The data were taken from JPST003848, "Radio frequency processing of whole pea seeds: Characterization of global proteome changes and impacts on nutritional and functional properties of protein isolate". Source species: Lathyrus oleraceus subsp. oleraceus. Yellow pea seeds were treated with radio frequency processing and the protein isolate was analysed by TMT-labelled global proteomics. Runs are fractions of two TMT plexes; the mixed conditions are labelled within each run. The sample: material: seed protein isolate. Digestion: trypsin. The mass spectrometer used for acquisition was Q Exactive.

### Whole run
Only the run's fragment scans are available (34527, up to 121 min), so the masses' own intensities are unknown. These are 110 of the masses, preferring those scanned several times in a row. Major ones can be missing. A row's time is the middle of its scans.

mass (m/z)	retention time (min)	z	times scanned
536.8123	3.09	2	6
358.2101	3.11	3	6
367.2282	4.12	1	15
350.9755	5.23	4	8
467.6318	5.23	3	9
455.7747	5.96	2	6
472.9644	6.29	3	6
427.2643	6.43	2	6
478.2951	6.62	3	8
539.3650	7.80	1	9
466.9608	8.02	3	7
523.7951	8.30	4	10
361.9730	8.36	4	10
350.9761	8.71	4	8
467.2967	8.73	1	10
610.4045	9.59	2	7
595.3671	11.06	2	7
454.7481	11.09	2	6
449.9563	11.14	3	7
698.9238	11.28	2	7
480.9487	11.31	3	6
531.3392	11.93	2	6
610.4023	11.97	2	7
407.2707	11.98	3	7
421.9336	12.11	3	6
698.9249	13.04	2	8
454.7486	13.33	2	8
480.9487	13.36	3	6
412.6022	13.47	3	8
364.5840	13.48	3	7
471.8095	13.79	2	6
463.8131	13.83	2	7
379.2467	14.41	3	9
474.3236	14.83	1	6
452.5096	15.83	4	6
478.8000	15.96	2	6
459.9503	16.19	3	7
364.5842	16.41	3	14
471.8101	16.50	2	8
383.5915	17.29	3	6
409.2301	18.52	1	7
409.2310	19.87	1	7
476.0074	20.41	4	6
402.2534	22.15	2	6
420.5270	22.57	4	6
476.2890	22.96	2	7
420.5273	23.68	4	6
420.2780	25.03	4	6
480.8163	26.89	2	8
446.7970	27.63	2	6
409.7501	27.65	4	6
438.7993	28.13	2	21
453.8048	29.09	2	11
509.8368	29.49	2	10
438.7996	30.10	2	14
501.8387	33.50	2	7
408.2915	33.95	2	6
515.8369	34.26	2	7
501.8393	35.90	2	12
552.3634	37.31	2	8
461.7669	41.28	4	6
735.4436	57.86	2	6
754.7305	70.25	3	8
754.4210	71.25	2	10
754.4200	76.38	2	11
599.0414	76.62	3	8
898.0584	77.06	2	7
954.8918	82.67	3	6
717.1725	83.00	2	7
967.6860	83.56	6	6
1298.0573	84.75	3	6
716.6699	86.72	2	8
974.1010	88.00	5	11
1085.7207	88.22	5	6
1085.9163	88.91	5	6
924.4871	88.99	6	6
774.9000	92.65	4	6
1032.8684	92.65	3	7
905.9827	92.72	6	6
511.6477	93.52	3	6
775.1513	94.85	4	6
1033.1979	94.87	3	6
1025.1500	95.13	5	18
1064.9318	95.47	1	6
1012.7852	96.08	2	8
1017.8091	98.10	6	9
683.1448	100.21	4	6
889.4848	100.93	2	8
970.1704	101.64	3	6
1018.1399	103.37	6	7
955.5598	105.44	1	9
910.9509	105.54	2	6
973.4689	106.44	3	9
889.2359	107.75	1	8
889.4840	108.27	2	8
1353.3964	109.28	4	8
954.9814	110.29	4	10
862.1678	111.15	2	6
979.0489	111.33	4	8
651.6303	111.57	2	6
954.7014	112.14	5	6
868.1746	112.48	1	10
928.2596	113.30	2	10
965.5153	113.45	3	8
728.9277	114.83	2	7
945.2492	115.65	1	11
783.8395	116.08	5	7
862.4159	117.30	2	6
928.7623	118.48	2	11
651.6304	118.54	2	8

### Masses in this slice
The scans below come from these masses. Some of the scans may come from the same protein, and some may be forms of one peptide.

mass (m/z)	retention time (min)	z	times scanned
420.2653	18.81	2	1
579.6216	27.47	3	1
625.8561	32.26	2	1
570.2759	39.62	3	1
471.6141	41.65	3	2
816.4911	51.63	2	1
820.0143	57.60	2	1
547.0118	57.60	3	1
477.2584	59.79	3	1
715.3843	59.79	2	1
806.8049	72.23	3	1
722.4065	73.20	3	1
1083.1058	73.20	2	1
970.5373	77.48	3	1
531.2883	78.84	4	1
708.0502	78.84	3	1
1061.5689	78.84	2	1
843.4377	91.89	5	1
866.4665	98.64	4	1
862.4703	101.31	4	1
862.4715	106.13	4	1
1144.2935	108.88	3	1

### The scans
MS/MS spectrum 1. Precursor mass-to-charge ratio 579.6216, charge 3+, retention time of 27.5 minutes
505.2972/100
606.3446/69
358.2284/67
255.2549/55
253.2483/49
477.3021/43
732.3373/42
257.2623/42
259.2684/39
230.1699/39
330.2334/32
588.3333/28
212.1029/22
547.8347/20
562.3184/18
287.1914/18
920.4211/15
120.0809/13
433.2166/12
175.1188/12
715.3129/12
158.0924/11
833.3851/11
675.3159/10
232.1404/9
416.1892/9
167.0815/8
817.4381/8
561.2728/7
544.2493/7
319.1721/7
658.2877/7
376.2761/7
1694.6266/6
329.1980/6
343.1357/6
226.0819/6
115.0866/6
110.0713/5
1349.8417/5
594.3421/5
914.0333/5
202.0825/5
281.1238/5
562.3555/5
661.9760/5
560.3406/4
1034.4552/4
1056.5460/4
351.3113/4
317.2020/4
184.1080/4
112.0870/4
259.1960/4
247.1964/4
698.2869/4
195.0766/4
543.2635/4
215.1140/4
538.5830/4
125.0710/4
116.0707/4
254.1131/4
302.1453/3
Ions assigned: 175.1188 y1, 232.1404 y2, 319.1721 y3, 433.2166 y4, 561.2728 y5, 675.3159 y6, 732.3373 y7, 833.3851 y8, 920.4211 y9, 1034.4552 y10, 287.1914 b1, 358.2284 b2, 505.2972 b3, 606.3446 b4, 817.4381 b6, 158.0924 y1-17, 215.1140 y2-17, 302.1453 y3-17, 416.1892 y4-17, 543.2635 y5-18, 544.2493 y5-17, 658.2877 y6-17, 715.3129 y7-17, 588.3333 b4-18, 259.1960 a1, 330.2334 a2, 477.3021 a3, 184.1080 int. PN-28, 202.0825 int. NS, 212.1029 int. PN, 112.0870 Imm-R-17, 120.0809 Imm-F, 230.1699 tag ion
Best candidate: [TMT6plex]-GAFTPNSTGNQNSGR (very strong, 99%)

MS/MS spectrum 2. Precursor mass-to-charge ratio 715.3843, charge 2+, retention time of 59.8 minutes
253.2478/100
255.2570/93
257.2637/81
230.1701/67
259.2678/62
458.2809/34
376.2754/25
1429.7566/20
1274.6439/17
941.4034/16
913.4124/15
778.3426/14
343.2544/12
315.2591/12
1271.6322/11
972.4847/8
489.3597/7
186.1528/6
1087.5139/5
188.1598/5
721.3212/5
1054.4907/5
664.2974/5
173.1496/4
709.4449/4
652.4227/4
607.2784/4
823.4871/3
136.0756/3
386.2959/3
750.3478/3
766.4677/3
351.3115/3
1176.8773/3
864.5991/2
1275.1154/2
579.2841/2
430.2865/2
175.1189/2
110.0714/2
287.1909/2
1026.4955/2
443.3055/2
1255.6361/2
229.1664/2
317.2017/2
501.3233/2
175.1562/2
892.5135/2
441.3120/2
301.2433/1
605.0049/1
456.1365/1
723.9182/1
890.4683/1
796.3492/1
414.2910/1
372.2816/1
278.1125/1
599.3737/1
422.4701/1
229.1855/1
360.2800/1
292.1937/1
Ions assigned: 376.2754 y1, 489.3597 y2, 652.4227 y3, 709.4449 y4, 766.4677 y5, 823.4871 y6, 972.4847 y7, 1087.5139 y8, 343.2544 b1, 458.2809 b2, 607.2784 b3, 664.2974 b4, 721.3212 b5, 778.3426 b6, 941.4034 b7, 1054.4907 b8, 315.2591 a1, 430.2865 a2, 579.2841 a3, 750.3478 a6, 913.4124 a7, 1026.4955 a8, 1429.7566 precursor, 278.1125 int. GGY, 136.0756 Imm-Y, 230.1701 tag ion
Best candidate: [+229.1629]-LDC[+45.9877]GGGYLK[+229.1629] (strong, 90%)

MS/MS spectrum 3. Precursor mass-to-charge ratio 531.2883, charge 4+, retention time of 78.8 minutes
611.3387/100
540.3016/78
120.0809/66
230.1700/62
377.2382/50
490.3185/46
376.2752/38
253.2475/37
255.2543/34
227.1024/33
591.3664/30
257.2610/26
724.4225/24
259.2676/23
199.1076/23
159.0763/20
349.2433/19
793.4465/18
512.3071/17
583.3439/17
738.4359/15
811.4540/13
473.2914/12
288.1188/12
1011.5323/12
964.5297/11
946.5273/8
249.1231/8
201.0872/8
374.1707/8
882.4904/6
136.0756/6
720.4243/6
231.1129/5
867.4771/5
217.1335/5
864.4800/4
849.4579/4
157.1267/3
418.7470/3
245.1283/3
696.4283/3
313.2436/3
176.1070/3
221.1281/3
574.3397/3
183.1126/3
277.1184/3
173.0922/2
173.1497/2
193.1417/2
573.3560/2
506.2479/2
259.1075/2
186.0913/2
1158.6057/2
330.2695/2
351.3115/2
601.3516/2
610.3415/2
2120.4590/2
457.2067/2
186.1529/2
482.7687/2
Ions assigned: 376.2752 y1, 490.3185 y2, 591.3664 y3, 738.4359 y4, 867.4771 y5, 964.5297 y6, 482.7687 y6^2, 377.2382 b1, 540.3016 b2, 611.3387 b3, 724.4225 b4, 811.4540 b5, 882.4904 b6, 1011.5323 b7, 1158.6057 b8, 473.2914 y2-17, 573.3560 y3-18, 574.3397 y3-17, 720.4243 y4-18, 946.5273 y6-18, 793.4465 b5-18, 864.4800 b6-18, 349.2433 a1, 512.3071 a2, 583.3439 a3, 696.4283 a4, 159.0763 int. SA, 173.0922 int. AE-28, 199.1076 int. PE-28, 201.0872 int. AE, 217.1335 int. FP-28, 221.1281 int. FT-28, 227.1024 int. PE, 231.1129 int. FT-18, 245.1283 int. FP, 249.1231 int. FT, 259.1075 int. EF-18, 277.1184 int. EF, 288.1188 int. SAE, 374.1707 int. EFP, 120.0809 Imm-F, 136.0756 Imm-Y, 230.1700 tag ion
Best candidate: [TMT6plex]-FYAISAEFPEFTNK[TMT6plex] (very strong, 99%)

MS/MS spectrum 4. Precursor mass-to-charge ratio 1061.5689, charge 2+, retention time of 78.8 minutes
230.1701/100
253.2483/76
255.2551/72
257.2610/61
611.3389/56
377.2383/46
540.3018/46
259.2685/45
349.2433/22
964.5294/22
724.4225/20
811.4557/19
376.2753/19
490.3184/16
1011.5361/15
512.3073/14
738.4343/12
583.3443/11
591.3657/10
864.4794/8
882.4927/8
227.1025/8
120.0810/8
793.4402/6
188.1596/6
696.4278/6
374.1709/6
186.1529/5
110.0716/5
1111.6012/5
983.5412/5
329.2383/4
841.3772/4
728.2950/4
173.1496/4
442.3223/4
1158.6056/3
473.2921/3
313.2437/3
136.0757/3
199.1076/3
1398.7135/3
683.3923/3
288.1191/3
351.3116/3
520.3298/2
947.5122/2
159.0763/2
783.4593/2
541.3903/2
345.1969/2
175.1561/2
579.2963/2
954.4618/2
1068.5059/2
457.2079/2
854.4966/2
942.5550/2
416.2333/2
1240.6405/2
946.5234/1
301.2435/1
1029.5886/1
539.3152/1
Same neutral mass as scan 3, in a different charge state and at about the same time. Recurring here: that scan's b6, b7, b8, y1, y2, y3, y4 and y6.
Ions assigned: 376.2753 y1, 490.3184 y2, 591.3657 y3, 738.4343 y4, 964.5294 y6, 1111.6012 y7, 1240.6405 y8, 1398.7135 y10, 377.2383 b1, 540.3018 b2, 611.3389 b3, 724.4225 b4, 811.4557 b5, 882.4927 b6, 1011.5361 b7, 1158.6056 b8, 473.2921 y2-17, 946.5234 y6-18, 947.5122 y6-17, 793.4402 b5-18, 864.4794 b6-18, 349.2433 a1, 512.3073 a2, 583.3443 a3, 696.4278 a4, 783.4593 a5, 854.4966 a6, 983.5412 a7, 159.0763 int. SA, 199.1076 int. PE-28, 227.1025 int. PE, 288.1191 int. SAE, 374.1709 int. EFP, 120.0810 Imm-F, 136.0757 Imm-Y, 230.1701 tag ion
Best candidate: [TMT6plex]-FYAISAEFPEFTNK[TMT6plex] (very strong, 99%)

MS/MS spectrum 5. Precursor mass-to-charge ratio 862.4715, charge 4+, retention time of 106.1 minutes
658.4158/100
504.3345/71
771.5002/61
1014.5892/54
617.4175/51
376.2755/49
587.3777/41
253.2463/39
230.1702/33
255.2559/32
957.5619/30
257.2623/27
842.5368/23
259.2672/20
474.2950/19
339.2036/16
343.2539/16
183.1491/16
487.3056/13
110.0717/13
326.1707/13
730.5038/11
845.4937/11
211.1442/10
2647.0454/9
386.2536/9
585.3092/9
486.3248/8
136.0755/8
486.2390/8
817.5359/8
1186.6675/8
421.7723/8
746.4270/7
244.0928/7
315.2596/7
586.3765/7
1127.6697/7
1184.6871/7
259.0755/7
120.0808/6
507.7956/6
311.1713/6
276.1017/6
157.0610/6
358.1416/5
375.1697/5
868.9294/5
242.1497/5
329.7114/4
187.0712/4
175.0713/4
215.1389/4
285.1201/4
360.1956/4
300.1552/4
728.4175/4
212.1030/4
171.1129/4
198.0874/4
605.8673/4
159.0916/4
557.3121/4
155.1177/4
Ions assigned: 376.2755 y1, 504.3345 y2, 617.4175 y3, 730.5038 y4, 817.5359 y5, 343.2539 b1, 474.2950 b2, 587.3777 b3, 658.4158 b4, 771.5002 b5, 842.5368 b6, 957.5619 b7, 1014.5892 b8, 1127.6697 b9, 1184.6871 b10, 486.3248 y2-18, 487.3056 y2-17, 315.2596 a1, 157.0610 int. SS-18, 171.1129 int. GL, 175.0713 int. SS, 183.1491 int. PI-28, 187.0712 int. AD, 211.1442 int. PI, 242.1497 int. IQ, 244.0928 int. ADG, 276.1017 int. QM[Oxidation], 300.1552 int. IAD, 339.2036 int. PIQ, 360.1956 int. M[Oxidation]VL, 375.1697 int. QM[Oxidation]V, 486.2390 int. PIQM[Oxidation], 585.3092 int. PIQM[Oxidation]V, 230.1702 tag ion
Best candidate: [TMT6plex]-IMLAIADGLGSSPIQM[Oxidation]VLEDDSQSLLQK[TMT6plex] (very strong, 99%)

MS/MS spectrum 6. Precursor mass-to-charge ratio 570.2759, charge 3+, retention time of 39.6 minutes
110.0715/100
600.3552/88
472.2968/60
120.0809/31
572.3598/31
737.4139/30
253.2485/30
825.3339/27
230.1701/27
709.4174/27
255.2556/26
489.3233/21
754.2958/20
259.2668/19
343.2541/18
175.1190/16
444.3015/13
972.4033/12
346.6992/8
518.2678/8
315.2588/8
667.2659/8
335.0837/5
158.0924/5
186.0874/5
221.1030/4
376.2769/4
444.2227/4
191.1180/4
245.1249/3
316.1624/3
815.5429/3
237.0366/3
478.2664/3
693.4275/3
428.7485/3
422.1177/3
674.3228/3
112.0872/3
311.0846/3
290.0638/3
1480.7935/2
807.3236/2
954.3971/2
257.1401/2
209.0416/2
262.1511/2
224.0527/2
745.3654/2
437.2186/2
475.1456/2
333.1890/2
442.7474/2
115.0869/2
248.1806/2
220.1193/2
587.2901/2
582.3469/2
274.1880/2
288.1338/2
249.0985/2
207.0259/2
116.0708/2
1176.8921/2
Ions assigned: 175.1190 y1, 262.1511 y2, 333.1890 y3, 518.2678 y5, 667.2659 y6, 754.2958 y7, 825.3339 y8, 972.4033 y9, 343.2541 b1, 472.2968 b2, 600.3552 b3, 737.4139 b4, 442.7474 b5^2, 478.2664 b6^2, 158.0924 y1-17, 245.1249 y2-17, 316.1624 y3-17, 444.2227 y4-17, 807.3236 y8-18, 954.3971 y9-18, 582.3469 b3-18, 315.2588 a1, 444.3015 a2, 572.3598 a3, 709.4174 a4, 186.0874 int. GQ, 207.0259 int. C[+45.9877]G, 209.0416 int. SC[+45.9877]-28, 237.0366 int. SC[+45.9877], 335.0837 int. C[+45.9877]GQ, 422.1177 int. SC[+45.9877]GQ, 110.0715 Imm-H, 112.0872 Imm-R-17, 120.0809 Imm-F, 230.1701 tag ion
Best candidate: [+229.1629]-LEQHFASC[+45.9877]GQASR (strong, 90%)

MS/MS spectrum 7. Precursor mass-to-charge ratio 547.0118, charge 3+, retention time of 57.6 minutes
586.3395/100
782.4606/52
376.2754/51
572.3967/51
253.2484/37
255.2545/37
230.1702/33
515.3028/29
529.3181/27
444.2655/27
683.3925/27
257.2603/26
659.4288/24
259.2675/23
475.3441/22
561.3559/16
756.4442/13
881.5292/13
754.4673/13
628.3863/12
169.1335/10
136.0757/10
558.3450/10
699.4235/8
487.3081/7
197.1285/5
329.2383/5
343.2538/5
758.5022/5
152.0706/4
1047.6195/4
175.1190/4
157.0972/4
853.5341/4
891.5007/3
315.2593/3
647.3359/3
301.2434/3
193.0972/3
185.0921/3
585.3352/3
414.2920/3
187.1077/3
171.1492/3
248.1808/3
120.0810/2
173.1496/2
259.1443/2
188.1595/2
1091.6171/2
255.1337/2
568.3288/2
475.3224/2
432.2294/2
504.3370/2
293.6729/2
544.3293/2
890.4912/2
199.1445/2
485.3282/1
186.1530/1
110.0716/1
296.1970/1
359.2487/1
Ions assigned: 376.2754 y1, 475.3441 y2, 572.3967 y3, 659.4288 y4, 758.5022 y5, 329.2383 b1, 444.2655 b2, 515.3028 b3, 586.3395 b4, 683.3925 b5, 782.4606 b6, 881.5292 b7, 359.2487 y1-17, 568.3288 b4-18, 301.2434 a1, 487.3081 a3, 558.3450 a4, 754.4673 a6, 853.5341 a7, 157.0972 int. SP-28, 169.1335 int. PV-28, 171.1492 int. VV-28, 185.0921 int. SP, 187.1077 int. VS, 197.1285 int. PV, 199.1445 int. VV, 296.1970 int. PVV, 230.1702 tag ion
Best candidate: [TMT6plex]-VDAAPVVVSPVK[TMT6plex] (very strong, 99%)

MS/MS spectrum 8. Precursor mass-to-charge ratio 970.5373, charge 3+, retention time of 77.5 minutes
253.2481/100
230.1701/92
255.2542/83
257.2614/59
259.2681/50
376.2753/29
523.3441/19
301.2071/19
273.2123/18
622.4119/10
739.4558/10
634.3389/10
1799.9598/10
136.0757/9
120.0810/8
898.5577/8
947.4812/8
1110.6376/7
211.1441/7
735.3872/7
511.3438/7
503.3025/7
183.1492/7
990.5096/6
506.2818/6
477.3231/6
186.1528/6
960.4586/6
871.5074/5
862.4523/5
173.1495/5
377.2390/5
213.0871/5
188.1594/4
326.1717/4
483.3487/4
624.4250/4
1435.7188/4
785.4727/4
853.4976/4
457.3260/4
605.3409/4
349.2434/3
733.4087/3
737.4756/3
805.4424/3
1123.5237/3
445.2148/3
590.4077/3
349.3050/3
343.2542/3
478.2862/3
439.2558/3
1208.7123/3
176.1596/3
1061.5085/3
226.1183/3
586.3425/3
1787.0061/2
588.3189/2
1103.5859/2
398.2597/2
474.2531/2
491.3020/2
Ions assigned: 376.2753 y1, 523.3441 y2, 622.4119 y3, 785.4727 y4, 898.5577 y5, 1110.6376 y7, 301.2071 b1, 398.2597 b2, 511.3438 b3, 624.4250 b4, 739.4558 b5, 853.4976 b6, 1799.9598 b12, 273.2123 a1, 483.3487 a3, 326.1717 int. PDL, 439.2558 int. PLID, 588.3189 int. K[TMT6plex]DD, 735.3872 int. DFK[TMT6plex]D, 120.0810 Imm-F, 136.0757 Imm-Y, 230.1701 tag ion
Best candidate: [TMT6plex]-APLIDNPDFK[TMT6plex]DDPDLYVFK[TMT6plex] (very strong, 99%)

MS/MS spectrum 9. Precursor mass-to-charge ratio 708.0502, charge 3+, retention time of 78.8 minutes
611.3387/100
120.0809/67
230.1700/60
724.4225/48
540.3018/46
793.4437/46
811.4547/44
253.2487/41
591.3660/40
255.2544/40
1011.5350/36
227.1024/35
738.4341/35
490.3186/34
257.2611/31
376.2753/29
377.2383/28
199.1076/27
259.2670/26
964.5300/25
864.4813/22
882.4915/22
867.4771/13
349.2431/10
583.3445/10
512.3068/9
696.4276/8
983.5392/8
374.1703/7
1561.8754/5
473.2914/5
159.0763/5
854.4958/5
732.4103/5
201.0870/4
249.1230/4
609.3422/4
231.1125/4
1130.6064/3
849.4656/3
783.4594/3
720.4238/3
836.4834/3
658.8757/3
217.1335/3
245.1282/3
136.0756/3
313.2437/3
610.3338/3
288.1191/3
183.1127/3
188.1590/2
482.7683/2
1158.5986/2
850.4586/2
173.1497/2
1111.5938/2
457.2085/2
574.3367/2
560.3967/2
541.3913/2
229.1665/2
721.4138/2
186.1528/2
Same neutral mass as scan 3, in a different charge state and at about the same time. Recurring here: that scan's b8, y1, y2, y3, y4, y5, y6 and y6^2.
Ions assigned: 376.2753 y1, 490.3186 y2, 591.3660 y3, 738.4341 y4, 867.4771 y5, 964.5300 y6, 482.7683 y6^2, 1111.5938 y7, 377.2383 b1, 540.3018 b2, 611.3387 b3, 724.4225 b4, 811.4547 b5, 882.4915 b6, 1011.5350 b7, 1158.5986 b8, 473.2914 y2-17, 574.3367 y3-17, 720.4238 y4-18, 721.4138 y4-17, 849.4656 y5-18, 793.4437 b5-18, 864.4813 b6-18, 349.2431 a1, 512.3068 a2, 583.3445 a3, 696.4276 a4, 783.4594 a5, 854.4958 a6, 983.5392 a7, 1130.6064 a8, 159.0763 int. SA, 199.1076 int. PE-28, 201.0870 int. AE, 217.1335 int. FP-28, 227.1024 int. PE, 231.1125 int. FT-18, 245.1282 int. FP, 249.1230 int. FT, 288.1191 int. SAE, 374.1703 int. EFP, 120.0809 Imm-F, 136.0756 Imm-Y, 230.1700 tag ion
Best candidate: [TMT6plex]-FYAISAEFPEFTNK[TMT6plex] (very strong, 99%)

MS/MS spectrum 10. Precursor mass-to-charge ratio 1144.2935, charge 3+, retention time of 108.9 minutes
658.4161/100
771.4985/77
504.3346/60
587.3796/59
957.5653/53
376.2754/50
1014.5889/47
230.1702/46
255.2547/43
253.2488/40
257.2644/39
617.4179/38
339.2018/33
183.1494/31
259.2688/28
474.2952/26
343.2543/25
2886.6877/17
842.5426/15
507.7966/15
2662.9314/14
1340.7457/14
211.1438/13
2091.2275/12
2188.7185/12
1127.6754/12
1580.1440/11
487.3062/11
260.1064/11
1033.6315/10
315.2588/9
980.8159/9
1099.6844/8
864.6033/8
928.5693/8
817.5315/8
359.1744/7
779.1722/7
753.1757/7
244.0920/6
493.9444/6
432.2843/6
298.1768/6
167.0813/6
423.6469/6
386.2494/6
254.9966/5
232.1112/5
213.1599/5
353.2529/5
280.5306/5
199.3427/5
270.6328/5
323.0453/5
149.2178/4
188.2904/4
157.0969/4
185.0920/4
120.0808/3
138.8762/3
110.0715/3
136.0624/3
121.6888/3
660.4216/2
Against scan 5, this peptide measures about 16.00 Da lighter. Shared peaks include that scan's b6, b7, b8, b9, y1, y2, y3 and y5.
Ions assigned: 376.2754 y1, 504.3346 y2, 617.4179 y3, 817.5315 y5, 343.2543 b1, 474.2952 b2, 587.3796 b3, 658.4161 b4, 771.4985 b5, 842.5426 b6, 957.5653 b7, 1014.5889 b8, 1127.6754 b9, 487.3062 y2-17, 928.5693 y6-17, 1340.7457 b12-18, 315.2588 a1, 157.0969 int. SP-28, 167.0813 int. SP-18, 183.1494 int. PI-28, 185.0920 int. SP, 211.1438 int. PI, 213.1599 int. VL, 232.1112 int. QM-28, 244.0920 int. ADG, 260.1064 int. QM, 298.1768 int. SPI, 339.2018 int. PIQ, 359.1744 int. QMV, 230.1702 tag ion
Best candidate: [TMT6plex]-IMLAIADGLGSSPIQMVLEDDSQSLLQK[TMT6plex] (strong, 90%)

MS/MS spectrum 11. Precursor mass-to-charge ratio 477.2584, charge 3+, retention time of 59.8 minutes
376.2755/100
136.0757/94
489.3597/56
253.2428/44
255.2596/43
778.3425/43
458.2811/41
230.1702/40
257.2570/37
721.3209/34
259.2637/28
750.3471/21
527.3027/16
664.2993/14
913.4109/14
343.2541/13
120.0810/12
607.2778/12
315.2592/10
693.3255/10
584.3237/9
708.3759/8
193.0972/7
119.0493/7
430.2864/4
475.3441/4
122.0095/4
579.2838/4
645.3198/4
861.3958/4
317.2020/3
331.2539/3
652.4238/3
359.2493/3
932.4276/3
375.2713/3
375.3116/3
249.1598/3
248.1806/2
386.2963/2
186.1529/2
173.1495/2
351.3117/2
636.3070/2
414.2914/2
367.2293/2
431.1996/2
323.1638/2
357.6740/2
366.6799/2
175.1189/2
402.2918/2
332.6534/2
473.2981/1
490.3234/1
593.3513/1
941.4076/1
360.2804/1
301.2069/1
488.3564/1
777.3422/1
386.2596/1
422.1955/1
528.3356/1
The same neutral mass as scan 2, in a different charge state and at about the same time. Recurring here: that scan's b3, b4, b5, b6, b7, y1, y2 and y3.
Ions assigned: 376.2755 y1, 489.3597 y2, 652.4238 y3, 343.2541 b1, 458.2811 b2, 607.2778 b3, 664.2993 b4, 721.3209 b5, 778.3425 b6, 941.4076 b7, 359.2493 y1-17, 315.2592 a1, 430.2864 a2, 579.2838 a3, 636.3070 a4, 693.3255 a5, 750.3471 a6, 913.4109 a7, 136.0757 Imm-Y, 230.1702 tag ion
Best candidate: [+229.1629]-LDC[+45.9877]GGGYLK[+229.1629] (strong, 90%)

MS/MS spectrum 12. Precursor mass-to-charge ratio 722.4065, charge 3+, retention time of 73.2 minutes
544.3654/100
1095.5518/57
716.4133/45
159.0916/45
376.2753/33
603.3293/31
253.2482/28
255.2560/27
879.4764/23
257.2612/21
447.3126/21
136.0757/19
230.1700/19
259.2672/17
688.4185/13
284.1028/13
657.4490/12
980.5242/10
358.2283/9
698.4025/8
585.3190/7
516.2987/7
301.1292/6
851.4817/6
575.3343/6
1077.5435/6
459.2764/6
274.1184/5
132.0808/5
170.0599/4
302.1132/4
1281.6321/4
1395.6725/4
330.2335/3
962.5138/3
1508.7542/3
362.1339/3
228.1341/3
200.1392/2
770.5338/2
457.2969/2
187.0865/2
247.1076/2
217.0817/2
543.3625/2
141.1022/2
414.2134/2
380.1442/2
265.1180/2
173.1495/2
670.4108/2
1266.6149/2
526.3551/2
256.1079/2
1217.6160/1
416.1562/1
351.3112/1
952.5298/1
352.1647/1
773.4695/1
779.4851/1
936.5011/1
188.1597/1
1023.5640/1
Ions assigned: 376.2753 y1, 447.3126 y2, 544.3654 y3, 657.4490 y4, 770.5338 y5, 358.2283 b1, 459.2764 b2, 516.2987 b3, 603.3293 b4, 716.4133 b5, 879.4764 b6, 980.5242 b7, 1095.5518 b8, 1281.6321 b9, 1395.6725 b10, 1508.7542 b11, 526.3551 y3-18, 585.3190 b4-18, 698.4025 b5-18, 962.5138 b7-18, 1077.5435 b8-18, 330.2335 a1, 575.3343 a4, 688.4185 a5, 851.4817 a6, 952.5298 a7, 200.1392 int. NL-28, 217.0817 int. TD, 228.1341 int. NL, 247.1076 int. YT-18, 265.1180 int. YT, 274.1184 int. DW-28, 301.1292 int. WN, 302.1132 int. DW, 362.1339 int. YTD-18, 380.1442 int. YTD, 414.2134 int. WNL, 416.1562 int. DWN, 136.0757 Imm-Y, 159.0916 Imm-W, 230.1700 tag ion
Best candidate: [TMT6plex]-QTGSLYTDWNLLPAK[TMT6plex] (very strong, 99%)

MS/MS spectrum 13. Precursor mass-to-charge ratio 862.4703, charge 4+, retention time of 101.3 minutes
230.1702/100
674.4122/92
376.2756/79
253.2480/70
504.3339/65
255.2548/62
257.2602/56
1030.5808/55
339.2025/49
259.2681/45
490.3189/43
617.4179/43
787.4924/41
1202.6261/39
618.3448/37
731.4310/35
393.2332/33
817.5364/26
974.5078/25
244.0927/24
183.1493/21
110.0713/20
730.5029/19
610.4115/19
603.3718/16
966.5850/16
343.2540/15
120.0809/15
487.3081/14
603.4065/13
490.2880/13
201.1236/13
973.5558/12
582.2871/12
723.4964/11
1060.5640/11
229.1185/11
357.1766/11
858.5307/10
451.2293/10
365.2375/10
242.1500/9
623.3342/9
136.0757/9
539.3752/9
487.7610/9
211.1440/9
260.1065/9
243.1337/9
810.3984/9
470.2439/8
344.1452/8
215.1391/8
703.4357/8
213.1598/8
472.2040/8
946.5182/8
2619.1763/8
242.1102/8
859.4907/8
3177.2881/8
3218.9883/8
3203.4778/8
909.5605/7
The same precursor as scan 5, but 5 min earlier. A modification may sit on another residue here, which would move the fragments between the two sites. The peaks in common include that scan's b1, y1, y2, y3, y4 and y5.
Ions assigned: 376.2756 y1, 504.3339 y2, 617.4179 y3, 730.5029 y4, 817.5364 y5, 343.2540 b1, 490.2880 b2, 603.3718 b3, 674.4122 b4, 787.4924 b5, 858.5307 b6, 973.5558 b7, 1030.5808 b8, 487.3081 y2-17, 623.3342 y9-17^2, 539.3752 b3-64, 610.4115 b4-64, 723.4964 b5-64, 909.5605 b7-64, 966.5850 b8-64, 244.0927 int. ADG, 339.2025 int. PIQ, 357.1766 int. IADG, 470.2439 int. PIQM, 230.1702 tag ion
Best candidate: [TMT6plex]-IM[Oxidation]LAIADGLGSSPIQMVLEDDSQSLLQK[TMT6plex] (strong, 90%)

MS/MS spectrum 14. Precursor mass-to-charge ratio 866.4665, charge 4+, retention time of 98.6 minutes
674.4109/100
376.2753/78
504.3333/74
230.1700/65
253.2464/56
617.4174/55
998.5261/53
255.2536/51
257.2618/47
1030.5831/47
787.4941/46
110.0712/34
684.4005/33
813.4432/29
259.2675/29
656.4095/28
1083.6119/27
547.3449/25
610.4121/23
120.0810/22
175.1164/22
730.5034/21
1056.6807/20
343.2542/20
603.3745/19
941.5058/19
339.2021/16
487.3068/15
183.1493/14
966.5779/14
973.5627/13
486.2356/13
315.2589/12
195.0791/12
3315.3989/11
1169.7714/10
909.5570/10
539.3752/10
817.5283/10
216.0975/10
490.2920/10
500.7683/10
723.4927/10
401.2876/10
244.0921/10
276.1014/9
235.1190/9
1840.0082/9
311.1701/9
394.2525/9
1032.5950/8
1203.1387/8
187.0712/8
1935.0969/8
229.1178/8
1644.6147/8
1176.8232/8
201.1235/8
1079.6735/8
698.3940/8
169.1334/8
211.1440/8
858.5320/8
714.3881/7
Relative to scan 5, this peptide measures about 15.98 Da heavier. The peaks in common include that scan's b1, y1, y2, y3, y4 and y5. Shifted by that mass: scan 5's b4 to 674.4109, b5 to 787.4941, b6 to 858.5320, b7 to 973.5627, b8 to 1030.5831.
Ions assigned: 376.2753 y1, 504.3333 y2, 617.4174 y3, 730.5034 y4, 817.5283 y5, 343.2542 b1, 490.2920 b2, 603.3745 b3, 674.4109 b4, 787.4941 b5, 858.5320 b6, 973.5627 b7, 1030.5831 b8, 487.3068 y2-17, 539.3752 b3-64, 610.4121 b4-64, 723.4927 b5-64, 909.5570 b7-64, 966.5779 b8-64, 1079.6735 b9-64, 315.2589 a1, 244.0921 int. ADG, 339.2021 int. PIQ, 486.2356 int. PIQM[Oxidation], 698.3940 int. PIQM[Oxidation]VL, 230.1700 tag ion
Best candidate: [TMT6plex]-IM[Oxidation]LAIADGLGSSPIQM[Oxidation]VLEDDSQSLLQK[TMT6plex] (strong, 90%)

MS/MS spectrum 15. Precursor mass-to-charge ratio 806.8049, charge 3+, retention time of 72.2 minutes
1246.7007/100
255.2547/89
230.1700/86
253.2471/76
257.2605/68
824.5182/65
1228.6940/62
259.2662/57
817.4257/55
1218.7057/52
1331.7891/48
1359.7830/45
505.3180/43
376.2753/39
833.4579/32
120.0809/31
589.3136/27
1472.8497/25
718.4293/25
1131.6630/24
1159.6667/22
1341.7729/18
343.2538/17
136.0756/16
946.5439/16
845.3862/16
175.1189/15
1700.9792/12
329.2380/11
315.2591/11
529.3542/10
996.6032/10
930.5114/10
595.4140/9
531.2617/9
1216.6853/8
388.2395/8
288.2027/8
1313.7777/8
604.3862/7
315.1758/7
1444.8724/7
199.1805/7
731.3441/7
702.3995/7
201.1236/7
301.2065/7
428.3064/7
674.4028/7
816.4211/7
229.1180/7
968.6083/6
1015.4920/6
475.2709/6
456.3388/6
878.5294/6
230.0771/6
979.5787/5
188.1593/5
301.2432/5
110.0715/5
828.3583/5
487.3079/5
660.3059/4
Ions assigned: 376.2753 y1, 505.3180 y2, 604.3862 y3, 718.4293 y4, 833.4579 y5, 946.5439 y6, 343.2538 b1, 456.3388 b2, 824.5182 b5, 996.6032 b7, 1159.6667 b8, 1246.7007 b9, 1359.7830 b10, 1700.9792 b13, 487.3079 y2-18, 595.4140 b3-17, 878.5294 b6-17, 979.5787 b7-17, 1228.6940 b9-18, 1341.7729 b10-18, 315.2591 a1, 968.6083 a7, 1218.7057 a9, 1331.7891 a10, 201.1236 int. SI, 229.1180 int. ID, 230.0771 int. DN, 136.0756 Imm-Y, 230.1700 tag ion
Best candidate: [TMT6plex]-IIRPDATYSILIDNVEK[TMT6plex] (very strong, 99%)

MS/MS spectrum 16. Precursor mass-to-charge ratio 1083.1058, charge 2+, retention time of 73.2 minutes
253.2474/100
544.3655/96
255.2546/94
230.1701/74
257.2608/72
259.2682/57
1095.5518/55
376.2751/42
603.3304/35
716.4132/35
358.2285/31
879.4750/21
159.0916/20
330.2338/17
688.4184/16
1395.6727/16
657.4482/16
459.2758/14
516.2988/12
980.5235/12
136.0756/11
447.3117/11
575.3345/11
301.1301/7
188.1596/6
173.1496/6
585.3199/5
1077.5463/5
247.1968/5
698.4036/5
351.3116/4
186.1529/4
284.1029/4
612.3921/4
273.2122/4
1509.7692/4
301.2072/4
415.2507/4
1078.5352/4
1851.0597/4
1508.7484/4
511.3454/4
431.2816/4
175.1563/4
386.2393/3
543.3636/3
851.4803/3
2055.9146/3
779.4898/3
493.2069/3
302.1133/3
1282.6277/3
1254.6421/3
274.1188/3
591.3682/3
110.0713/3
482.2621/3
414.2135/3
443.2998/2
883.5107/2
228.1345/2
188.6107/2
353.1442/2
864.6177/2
Same neutral mass as scan 12, in a different charge state and at about the same time. Recurring here: that scan's b7, b8, b10, b11, y1, y2, y3 and y4.
Ions assigned: 376.2751 y1, 447.3117 y2, 544.3655 y3, 657.4482 y4, 358.2285 b1, 459.2758 b2, 516.2988 b3, 603.3304 b4, 716.4132 b5, 879.4750 b6, 980.5235 b7, 1095.5518 b8, 1395.6727 b10, 1508.7484 b11, 585.3199 b4-18, 698.4036 b5-18, 1077.5463 b8-18, 330.2338 a1, 431.2816 a2, 575.3345 a4, 688.4184 a5, 851.4803 a6, 228.1345 int. NL, 274.1188 int. DW-28, 301.1301 int. WN, 302.1133 int. DW, 414.2135 int. WNL, 136.0756 Imm-Y, 159.0916 Imm-W, 230.1701 tag ion
Best candidate: [TMT6plex]-QTGSLYTDWNLLPAK[TMT6plex] (very strong, 99%)

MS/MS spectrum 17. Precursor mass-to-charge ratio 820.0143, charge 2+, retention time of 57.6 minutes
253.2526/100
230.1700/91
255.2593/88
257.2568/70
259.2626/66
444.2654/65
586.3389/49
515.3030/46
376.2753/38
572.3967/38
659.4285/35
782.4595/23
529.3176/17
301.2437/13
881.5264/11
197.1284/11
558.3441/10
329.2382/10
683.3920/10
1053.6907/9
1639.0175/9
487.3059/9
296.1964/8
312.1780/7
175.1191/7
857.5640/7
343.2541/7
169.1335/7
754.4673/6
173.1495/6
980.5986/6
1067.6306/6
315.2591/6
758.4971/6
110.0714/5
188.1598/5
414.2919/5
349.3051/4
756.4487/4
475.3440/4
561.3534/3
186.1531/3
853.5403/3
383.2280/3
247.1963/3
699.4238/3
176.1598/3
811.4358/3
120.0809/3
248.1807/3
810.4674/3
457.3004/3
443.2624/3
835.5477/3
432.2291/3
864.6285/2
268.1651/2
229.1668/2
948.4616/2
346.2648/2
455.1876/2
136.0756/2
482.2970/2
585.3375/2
Same neutral mass as scan 7, at another charge and at about the same time. The peaks in common include scan 7's b5, b6, b7, y1, y2, y3, y4 and y5.
Ions assigned: 376.2753 y1, 475.3440 y2, 572.3967 y3, 659.4285 y4, 758.4971 y5, 857.5640 y6, 1053.6907 y8, 329.2382 b1, 444.2654 b2, 515.3030 b3, 586.3389 b4, 683.3920 b5, 782.4595 b6, 881.5264 b7, 980.5986 b8, 1067.6306 b9, 301.2437 a1, 487.3059 a3, 558.3441 a4, 754.4673 a6, 1639.0175 precursor, 268.1651 int. APV, 296.1964 int. PVV, 383.2280 int. VVSP, 482.2970 int. PVVVS, 230.1700 tag ion
Best candidate: [TMT6plex]-VDAAPVVVSPVK[TMT6plex] (very strong, 99%)

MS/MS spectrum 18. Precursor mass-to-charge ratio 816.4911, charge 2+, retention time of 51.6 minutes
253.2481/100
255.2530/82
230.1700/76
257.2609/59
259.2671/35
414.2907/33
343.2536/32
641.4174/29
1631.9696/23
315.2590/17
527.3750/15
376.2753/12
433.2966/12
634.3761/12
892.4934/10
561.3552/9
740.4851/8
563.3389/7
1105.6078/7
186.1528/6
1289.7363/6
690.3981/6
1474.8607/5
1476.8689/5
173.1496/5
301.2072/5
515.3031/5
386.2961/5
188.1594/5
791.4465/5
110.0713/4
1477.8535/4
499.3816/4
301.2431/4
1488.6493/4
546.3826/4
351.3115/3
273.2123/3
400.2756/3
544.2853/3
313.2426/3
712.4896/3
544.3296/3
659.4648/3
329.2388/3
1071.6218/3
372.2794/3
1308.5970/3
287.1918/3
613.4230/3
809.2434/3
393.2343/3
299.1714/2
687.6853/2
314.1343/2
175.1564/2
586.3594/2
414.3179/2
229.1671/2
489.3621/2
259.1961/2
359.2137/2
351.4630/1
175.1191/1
Ions assigned: 376.2753 y1, 433.2966 y2, 561.3552 y3, 690.3981 y4, 791.4465 y5, 892.4934 y6, 1105.6078 y8, 1289.7363 y10, 343.2536 b1, 414.2907 b2, 527.3750 b3, 641.4174 b4, 740.4851 b5, 1071.6218 b8, 544.3296 y3-17, 315.2590 a1, 386.2961 a2, 499.3816 a3, 613.4230 a4, 712.4896 a5, 1631.9696 precursor, 299.1714 int. ALN, 230.1700 tag ion
Best candidate: [TMT6plex]-LALNVTTEQGK[TMT6plex] (very strong, 99%)

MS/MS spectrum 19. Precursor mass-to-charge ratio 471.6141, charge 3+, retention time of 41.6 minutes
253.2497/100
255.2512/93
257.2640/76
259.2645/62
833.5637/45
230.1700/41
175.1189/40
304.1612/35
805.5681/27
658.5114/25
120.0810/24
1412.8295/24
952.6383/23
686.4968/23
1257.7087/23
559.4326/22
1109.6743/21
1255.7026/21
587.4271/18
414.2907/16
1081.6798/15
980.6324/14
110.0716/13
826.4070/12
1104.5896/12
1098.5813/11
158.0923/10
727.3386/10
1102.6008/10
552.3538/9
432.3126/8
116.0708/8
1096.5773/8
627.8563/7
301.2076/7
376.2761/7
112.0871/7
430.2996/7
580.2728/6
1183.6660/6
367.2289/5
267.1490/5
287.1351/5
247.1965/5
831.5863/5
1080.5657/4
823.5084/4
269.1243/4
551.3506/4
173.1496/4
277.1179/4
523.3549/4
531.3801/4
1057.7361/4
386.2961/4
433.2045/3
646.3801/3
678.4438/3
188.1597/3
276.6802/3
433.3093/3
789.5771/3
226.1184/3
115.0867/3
Ions assigned: 175.1189 y1, 304.1612 y2, 433.2045 y3, 580.2728 y4, 727.3386 y5, 826.4070 y6, 587.4271 b1, 686.4968 b2, 833.5637 b3, 980.6324 b4, 1109.6743 b5, 158.0923 y1-17, 287.1351 y2-17, 559.4326 a1, 805.5681 a3, 952.6383 a4, 1081.6798 a5, 1412.8295 precursor, 112.0871 Imm-R-17, 120.0810 Imm-F, 230.1700 tag ion
Best candidate: [TMT6plex]-K[TMT6plex]VFFEER (very strong, 99%)

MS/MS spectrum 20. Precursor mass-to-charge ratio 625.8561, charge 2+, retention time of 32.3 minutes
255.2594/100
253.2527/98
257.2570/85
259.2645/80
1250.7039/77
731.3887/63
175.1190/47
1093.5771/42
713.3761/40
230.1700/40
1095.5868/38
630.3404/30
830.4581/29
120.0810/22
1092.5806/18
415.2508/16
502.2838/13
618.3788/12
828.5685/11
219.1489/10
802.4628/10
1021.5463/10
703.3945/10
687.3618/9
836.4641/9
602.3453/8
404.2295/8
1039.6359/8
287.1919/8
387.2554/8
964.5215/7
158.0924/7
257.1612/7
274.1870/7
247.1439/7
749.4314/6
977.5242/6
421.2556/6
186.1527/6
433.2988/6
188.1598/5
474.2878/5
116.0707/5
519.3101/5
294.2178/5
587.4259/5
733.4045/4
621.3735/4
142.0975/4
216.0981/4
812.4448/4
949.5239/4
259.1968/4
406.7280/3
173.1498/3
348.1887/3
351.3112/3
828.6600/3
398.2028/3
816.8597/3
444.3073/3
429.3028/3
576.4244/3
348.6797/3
Ions assigned: 175.1190 y1, 274.1870 y2, 421.2556 y3, 621.3735 y5, 749.4314 y6, 836.4641 y7, 964.5215 y8, 287.1919 b1, 415.2508 b2, 502.2838 b3, 630.3404 b4, 731.3887 b5, 830.4581 b6, 977.5242 b7, 158.0924 y1-17, 257.1612 y2-17, 404.2295 y3-17, 713.3761 b5-18, 812.4448 b6-18, 259.1968 a1, 387.2554 a2, 474.2878 a3, 602.3453 a4, 703.3945 a5, 802.4628 a6, 1250.7039 precursor, 120.0810 Imm-F, 230.1700 tag ion
Best candidate: [TMT6plex]-GQSQTVFVR (very strong, 99%)

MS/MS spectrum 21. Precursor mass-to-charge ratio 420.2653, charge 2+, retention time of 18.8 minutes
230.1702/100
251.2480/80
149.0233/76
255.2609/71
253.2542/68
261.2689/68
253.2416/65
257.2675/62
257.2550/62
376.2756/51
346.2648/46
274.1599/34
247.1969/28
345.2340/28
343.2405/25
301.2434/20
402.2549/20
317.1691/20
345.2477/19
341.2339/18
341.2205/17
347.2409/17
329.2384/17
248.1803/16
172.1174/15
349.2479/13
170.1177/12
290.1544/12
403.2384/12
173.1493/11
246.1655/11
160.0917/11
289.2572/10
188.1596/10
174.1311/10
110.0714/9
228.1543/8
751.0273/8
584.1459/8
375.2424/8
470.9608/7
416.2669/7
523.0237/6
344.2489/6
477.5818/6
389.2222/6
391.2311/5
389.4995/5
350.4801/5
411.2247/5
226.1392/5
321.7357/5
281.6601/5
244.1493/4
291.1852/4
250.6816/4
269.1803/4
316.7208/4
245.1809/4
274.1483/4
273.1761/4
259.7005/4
Ions assigned: none made
Best candidate: no reliable match

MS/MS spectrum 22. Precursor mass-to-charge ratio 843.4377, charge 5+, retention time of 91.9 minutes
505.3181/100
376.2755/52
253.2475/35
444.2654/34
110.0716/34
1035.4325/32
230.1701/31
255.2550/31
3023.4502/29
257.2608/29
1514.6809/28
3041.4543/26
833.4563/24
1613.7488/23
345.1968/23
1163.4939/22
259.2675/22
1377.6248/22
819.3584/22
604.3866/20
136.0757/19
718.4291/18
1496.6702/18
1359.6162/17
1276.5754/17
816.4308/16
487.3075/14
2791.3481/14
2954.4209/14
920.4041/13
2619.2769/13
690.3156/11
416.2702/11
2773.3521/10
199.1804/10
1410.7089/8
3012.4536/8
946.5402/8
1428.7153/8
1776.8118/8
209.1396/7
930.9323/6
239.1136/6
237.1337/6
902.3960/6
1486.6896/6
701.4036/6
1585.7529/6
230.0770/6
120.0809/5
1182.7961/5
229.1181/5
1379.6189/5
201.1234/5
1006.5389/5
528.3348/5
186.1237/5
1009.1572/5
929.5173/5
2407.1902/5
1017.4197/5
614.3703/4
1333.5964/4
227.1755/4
Relative to scan 15, the neutral mass is about 1794.76 Da heavier. Shared peaks include scan 15's y1, y2, y3, y4, y5 and y6. Shifted by that mass: that scan's b5 to 2619.2769 (b20 here), b7 to 2791.3481 (b22 here), b8 to 2954.4209 (b23 here), b9 to 3041.4543 (b24 here).
Ions assigned: 376.2755 y1, 505.3181 y2, 604.3866 y3, 718.4291 y4, 833.4563 y5, 946.5402 y6, 345.1968 b1, 444.2654 b2, 690.3156 b4, 819.3584 b5, 920.4041 b6, 1035.4325 b7, 1163.4939 b8, 1276.5754 b9, 1377.6248 b10, 1514.6809 b11, 1613.7488 b12, 1776.8118 b13, 2407.1902 b18, 2619.2769 b20, 2791.3481 b22, 2954.4209 b23, 3041.4543 b24, 487.3075 y2-18, 701.4036 y4-17, 816.4308 y5-17, 929.5173 y6-17, 902.3960 b6-18, 1017.4197 b7-18, 1359.6162 b10-18, 1496.6702 b11-18, 2773.3521 b22-18, 3023.4502 b24-18, 416.2702 a2, 1486.6896 a11, 1585.7529 a12, 199.1804 int. II-28, 201.1234 int. SI, 209.1396 int. HV-28, 227.1755 int. II, 229.1181 int. ID, 230.0770 int. DN, 237.1337 int. HV, 239.1136 int. TH, 110.0716 Imm-H, 120.0809 Imm-F, 136.0757 Imm-Y, 230.1701 tag ion
Best candidate: [+229.1629]-DVPC[+45.9877]ETDQLTHVYTFIIRPDATYSILIDNVEK[+229.1629] (strong, 90%)

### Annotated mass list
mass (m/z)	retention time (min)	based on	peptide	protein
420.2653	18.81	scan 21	not assigned	-
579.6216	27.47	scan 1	[TMT6plex]-GAFTPNSTGNQNSGR	RRM domain-containing protein (A0A9D4VQF2)
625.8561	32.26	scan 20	[TMT6plex]-GQSQTVFVR	RRM domain-containing protein (A0A9D4VQF2)
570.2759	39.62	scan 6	[+229.1629]-LEQHFASC[+45.9877]GQASR	RRM domain-containing protein (A0A9D4VQF2)
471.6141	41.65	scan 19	[TMT6plex]-K[TMT6plex]VFFEER	Calreticulin (A0A9D4WAS3)
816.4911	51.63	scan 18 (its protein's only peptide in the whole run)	[TMT6plex]-LALNVTTEQGK[TMT6plex]	methylmalonate-semialdehyde dehydrogenase (CoA acylating) (A0A9D4VLW2) (rests on one peptide)
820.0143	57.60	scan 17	[TMT6plex]-VDAAPVVVSPVK[TMT6plex]	RRM domain-containing protein (A0A9D4VQF2)
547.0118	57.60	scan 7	[TMT6plex]-VDAAPVVVSPVK[TMT6plex]	RRM domain-containing protein (A0A9D4VQF2)
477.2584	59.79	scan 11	[+229.1629]-LDC[+45.9877]GGGYLK[+229.1629]	Calreticulin (A0A9D4WAS3)
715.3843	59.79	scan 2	[+229.1629]-LDC[+45.9877]GGGYLK[+229.1629]	Calreticulin (A0A9D4WAS3)
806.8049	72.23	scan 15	[TMT6plex]-IIRPDATYSILIDNVEK[TMT6plex]	Calreticulin (A0A9D4WAS3)
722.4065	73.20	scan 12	[TMT6plex]-QTGSLYTDWNLLPAK[TMT6plex]	Calreticulin (A0A9D4WAS3)
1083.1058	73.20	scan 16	[TMT6plex]-QTGSLYTDWNLLPAK[TMT6plex]	Calreticulin (A0A9D4WAS3)
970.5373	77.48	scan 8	[TMT6plex]-APLIDNPDFK[TMT6plex]DDPDLYVFK[TMT6plex]	Calreticulin (A0A9D4WAS3)
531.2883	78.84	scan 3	[TMT6plex]-FYAISAEFPEFTNK[TMT6plex]	Calreticulin (A0A9D4WAS3)
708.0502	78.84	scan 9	[TMT6plex]-FYAISAEFPEFTNK[TMT6plex]	Calreticulin (A0A9D4WAS3)
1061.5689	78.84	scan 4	[TMT6plex]-FYAISAEFPEFTNK[TMT6plex]	Calreticulin (A0A9D4WAS3)
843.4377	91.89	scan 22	[+229.1629]-DVPC[+45.9877]ETDQLTHVYTFIIRPDATYSILIDNVEK[+229.1629]	Calreticulin (A0A9D4WAS3)
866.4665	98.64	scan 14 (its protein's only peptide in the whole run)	[TMT6plex]-IM[Oxidation]LAIADGLGSSPIQM[Oxidation]VLEDDSQSLLQK[TMT6plex]	EF-hand domain-containing protein (A0A9D4XIE0) (rests on one peptide)
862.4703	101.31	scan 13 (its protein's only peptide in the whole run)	[TMT6plex]-IM[Oxidation]LAIADGLGSSPIQMVLEDDSQSLLQK[TMT6plex]	EF-hand domain-containing protein (A0A9D4XIE0) (rests on one peptide)
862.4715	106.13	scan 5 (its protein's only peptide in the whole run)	[TMT6plex]-IMLAIADGLGSSPIQM[Oxidation]VLEDDSQSLLQK[TMT6plex]	EF-hand domain-containing protein (A0A9D4XIE0) (rests on one peptide)
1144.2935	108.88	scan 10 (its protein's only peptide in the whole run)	[TMT6plex]-IMLAIADGLGSSPIQMVLEDDSQSLLQK[TMT6plex]	EF-hand domain-containing protein (A0A9D4XIE0) (rests on one peptide)

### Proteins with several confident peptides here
- Scans 1, 6, 7, 17 and 20: 4 peptides of RRM domain-containing protein (KIW84_074014, A0A9D4VQF2). These scans cover residues 12-23, 433-456 and 471-483 of its 1673 residues.
- Scans 2, 3, 4, 8, 9, 11, 12, 15, 16, 19 and 22: 7 peptides of Calreticulin (KIW84_064128, A0A9D4WAS3). These scans cover residues 25-31, 79-92, 108-116, 165-211 and 297-315 of its 419 residues.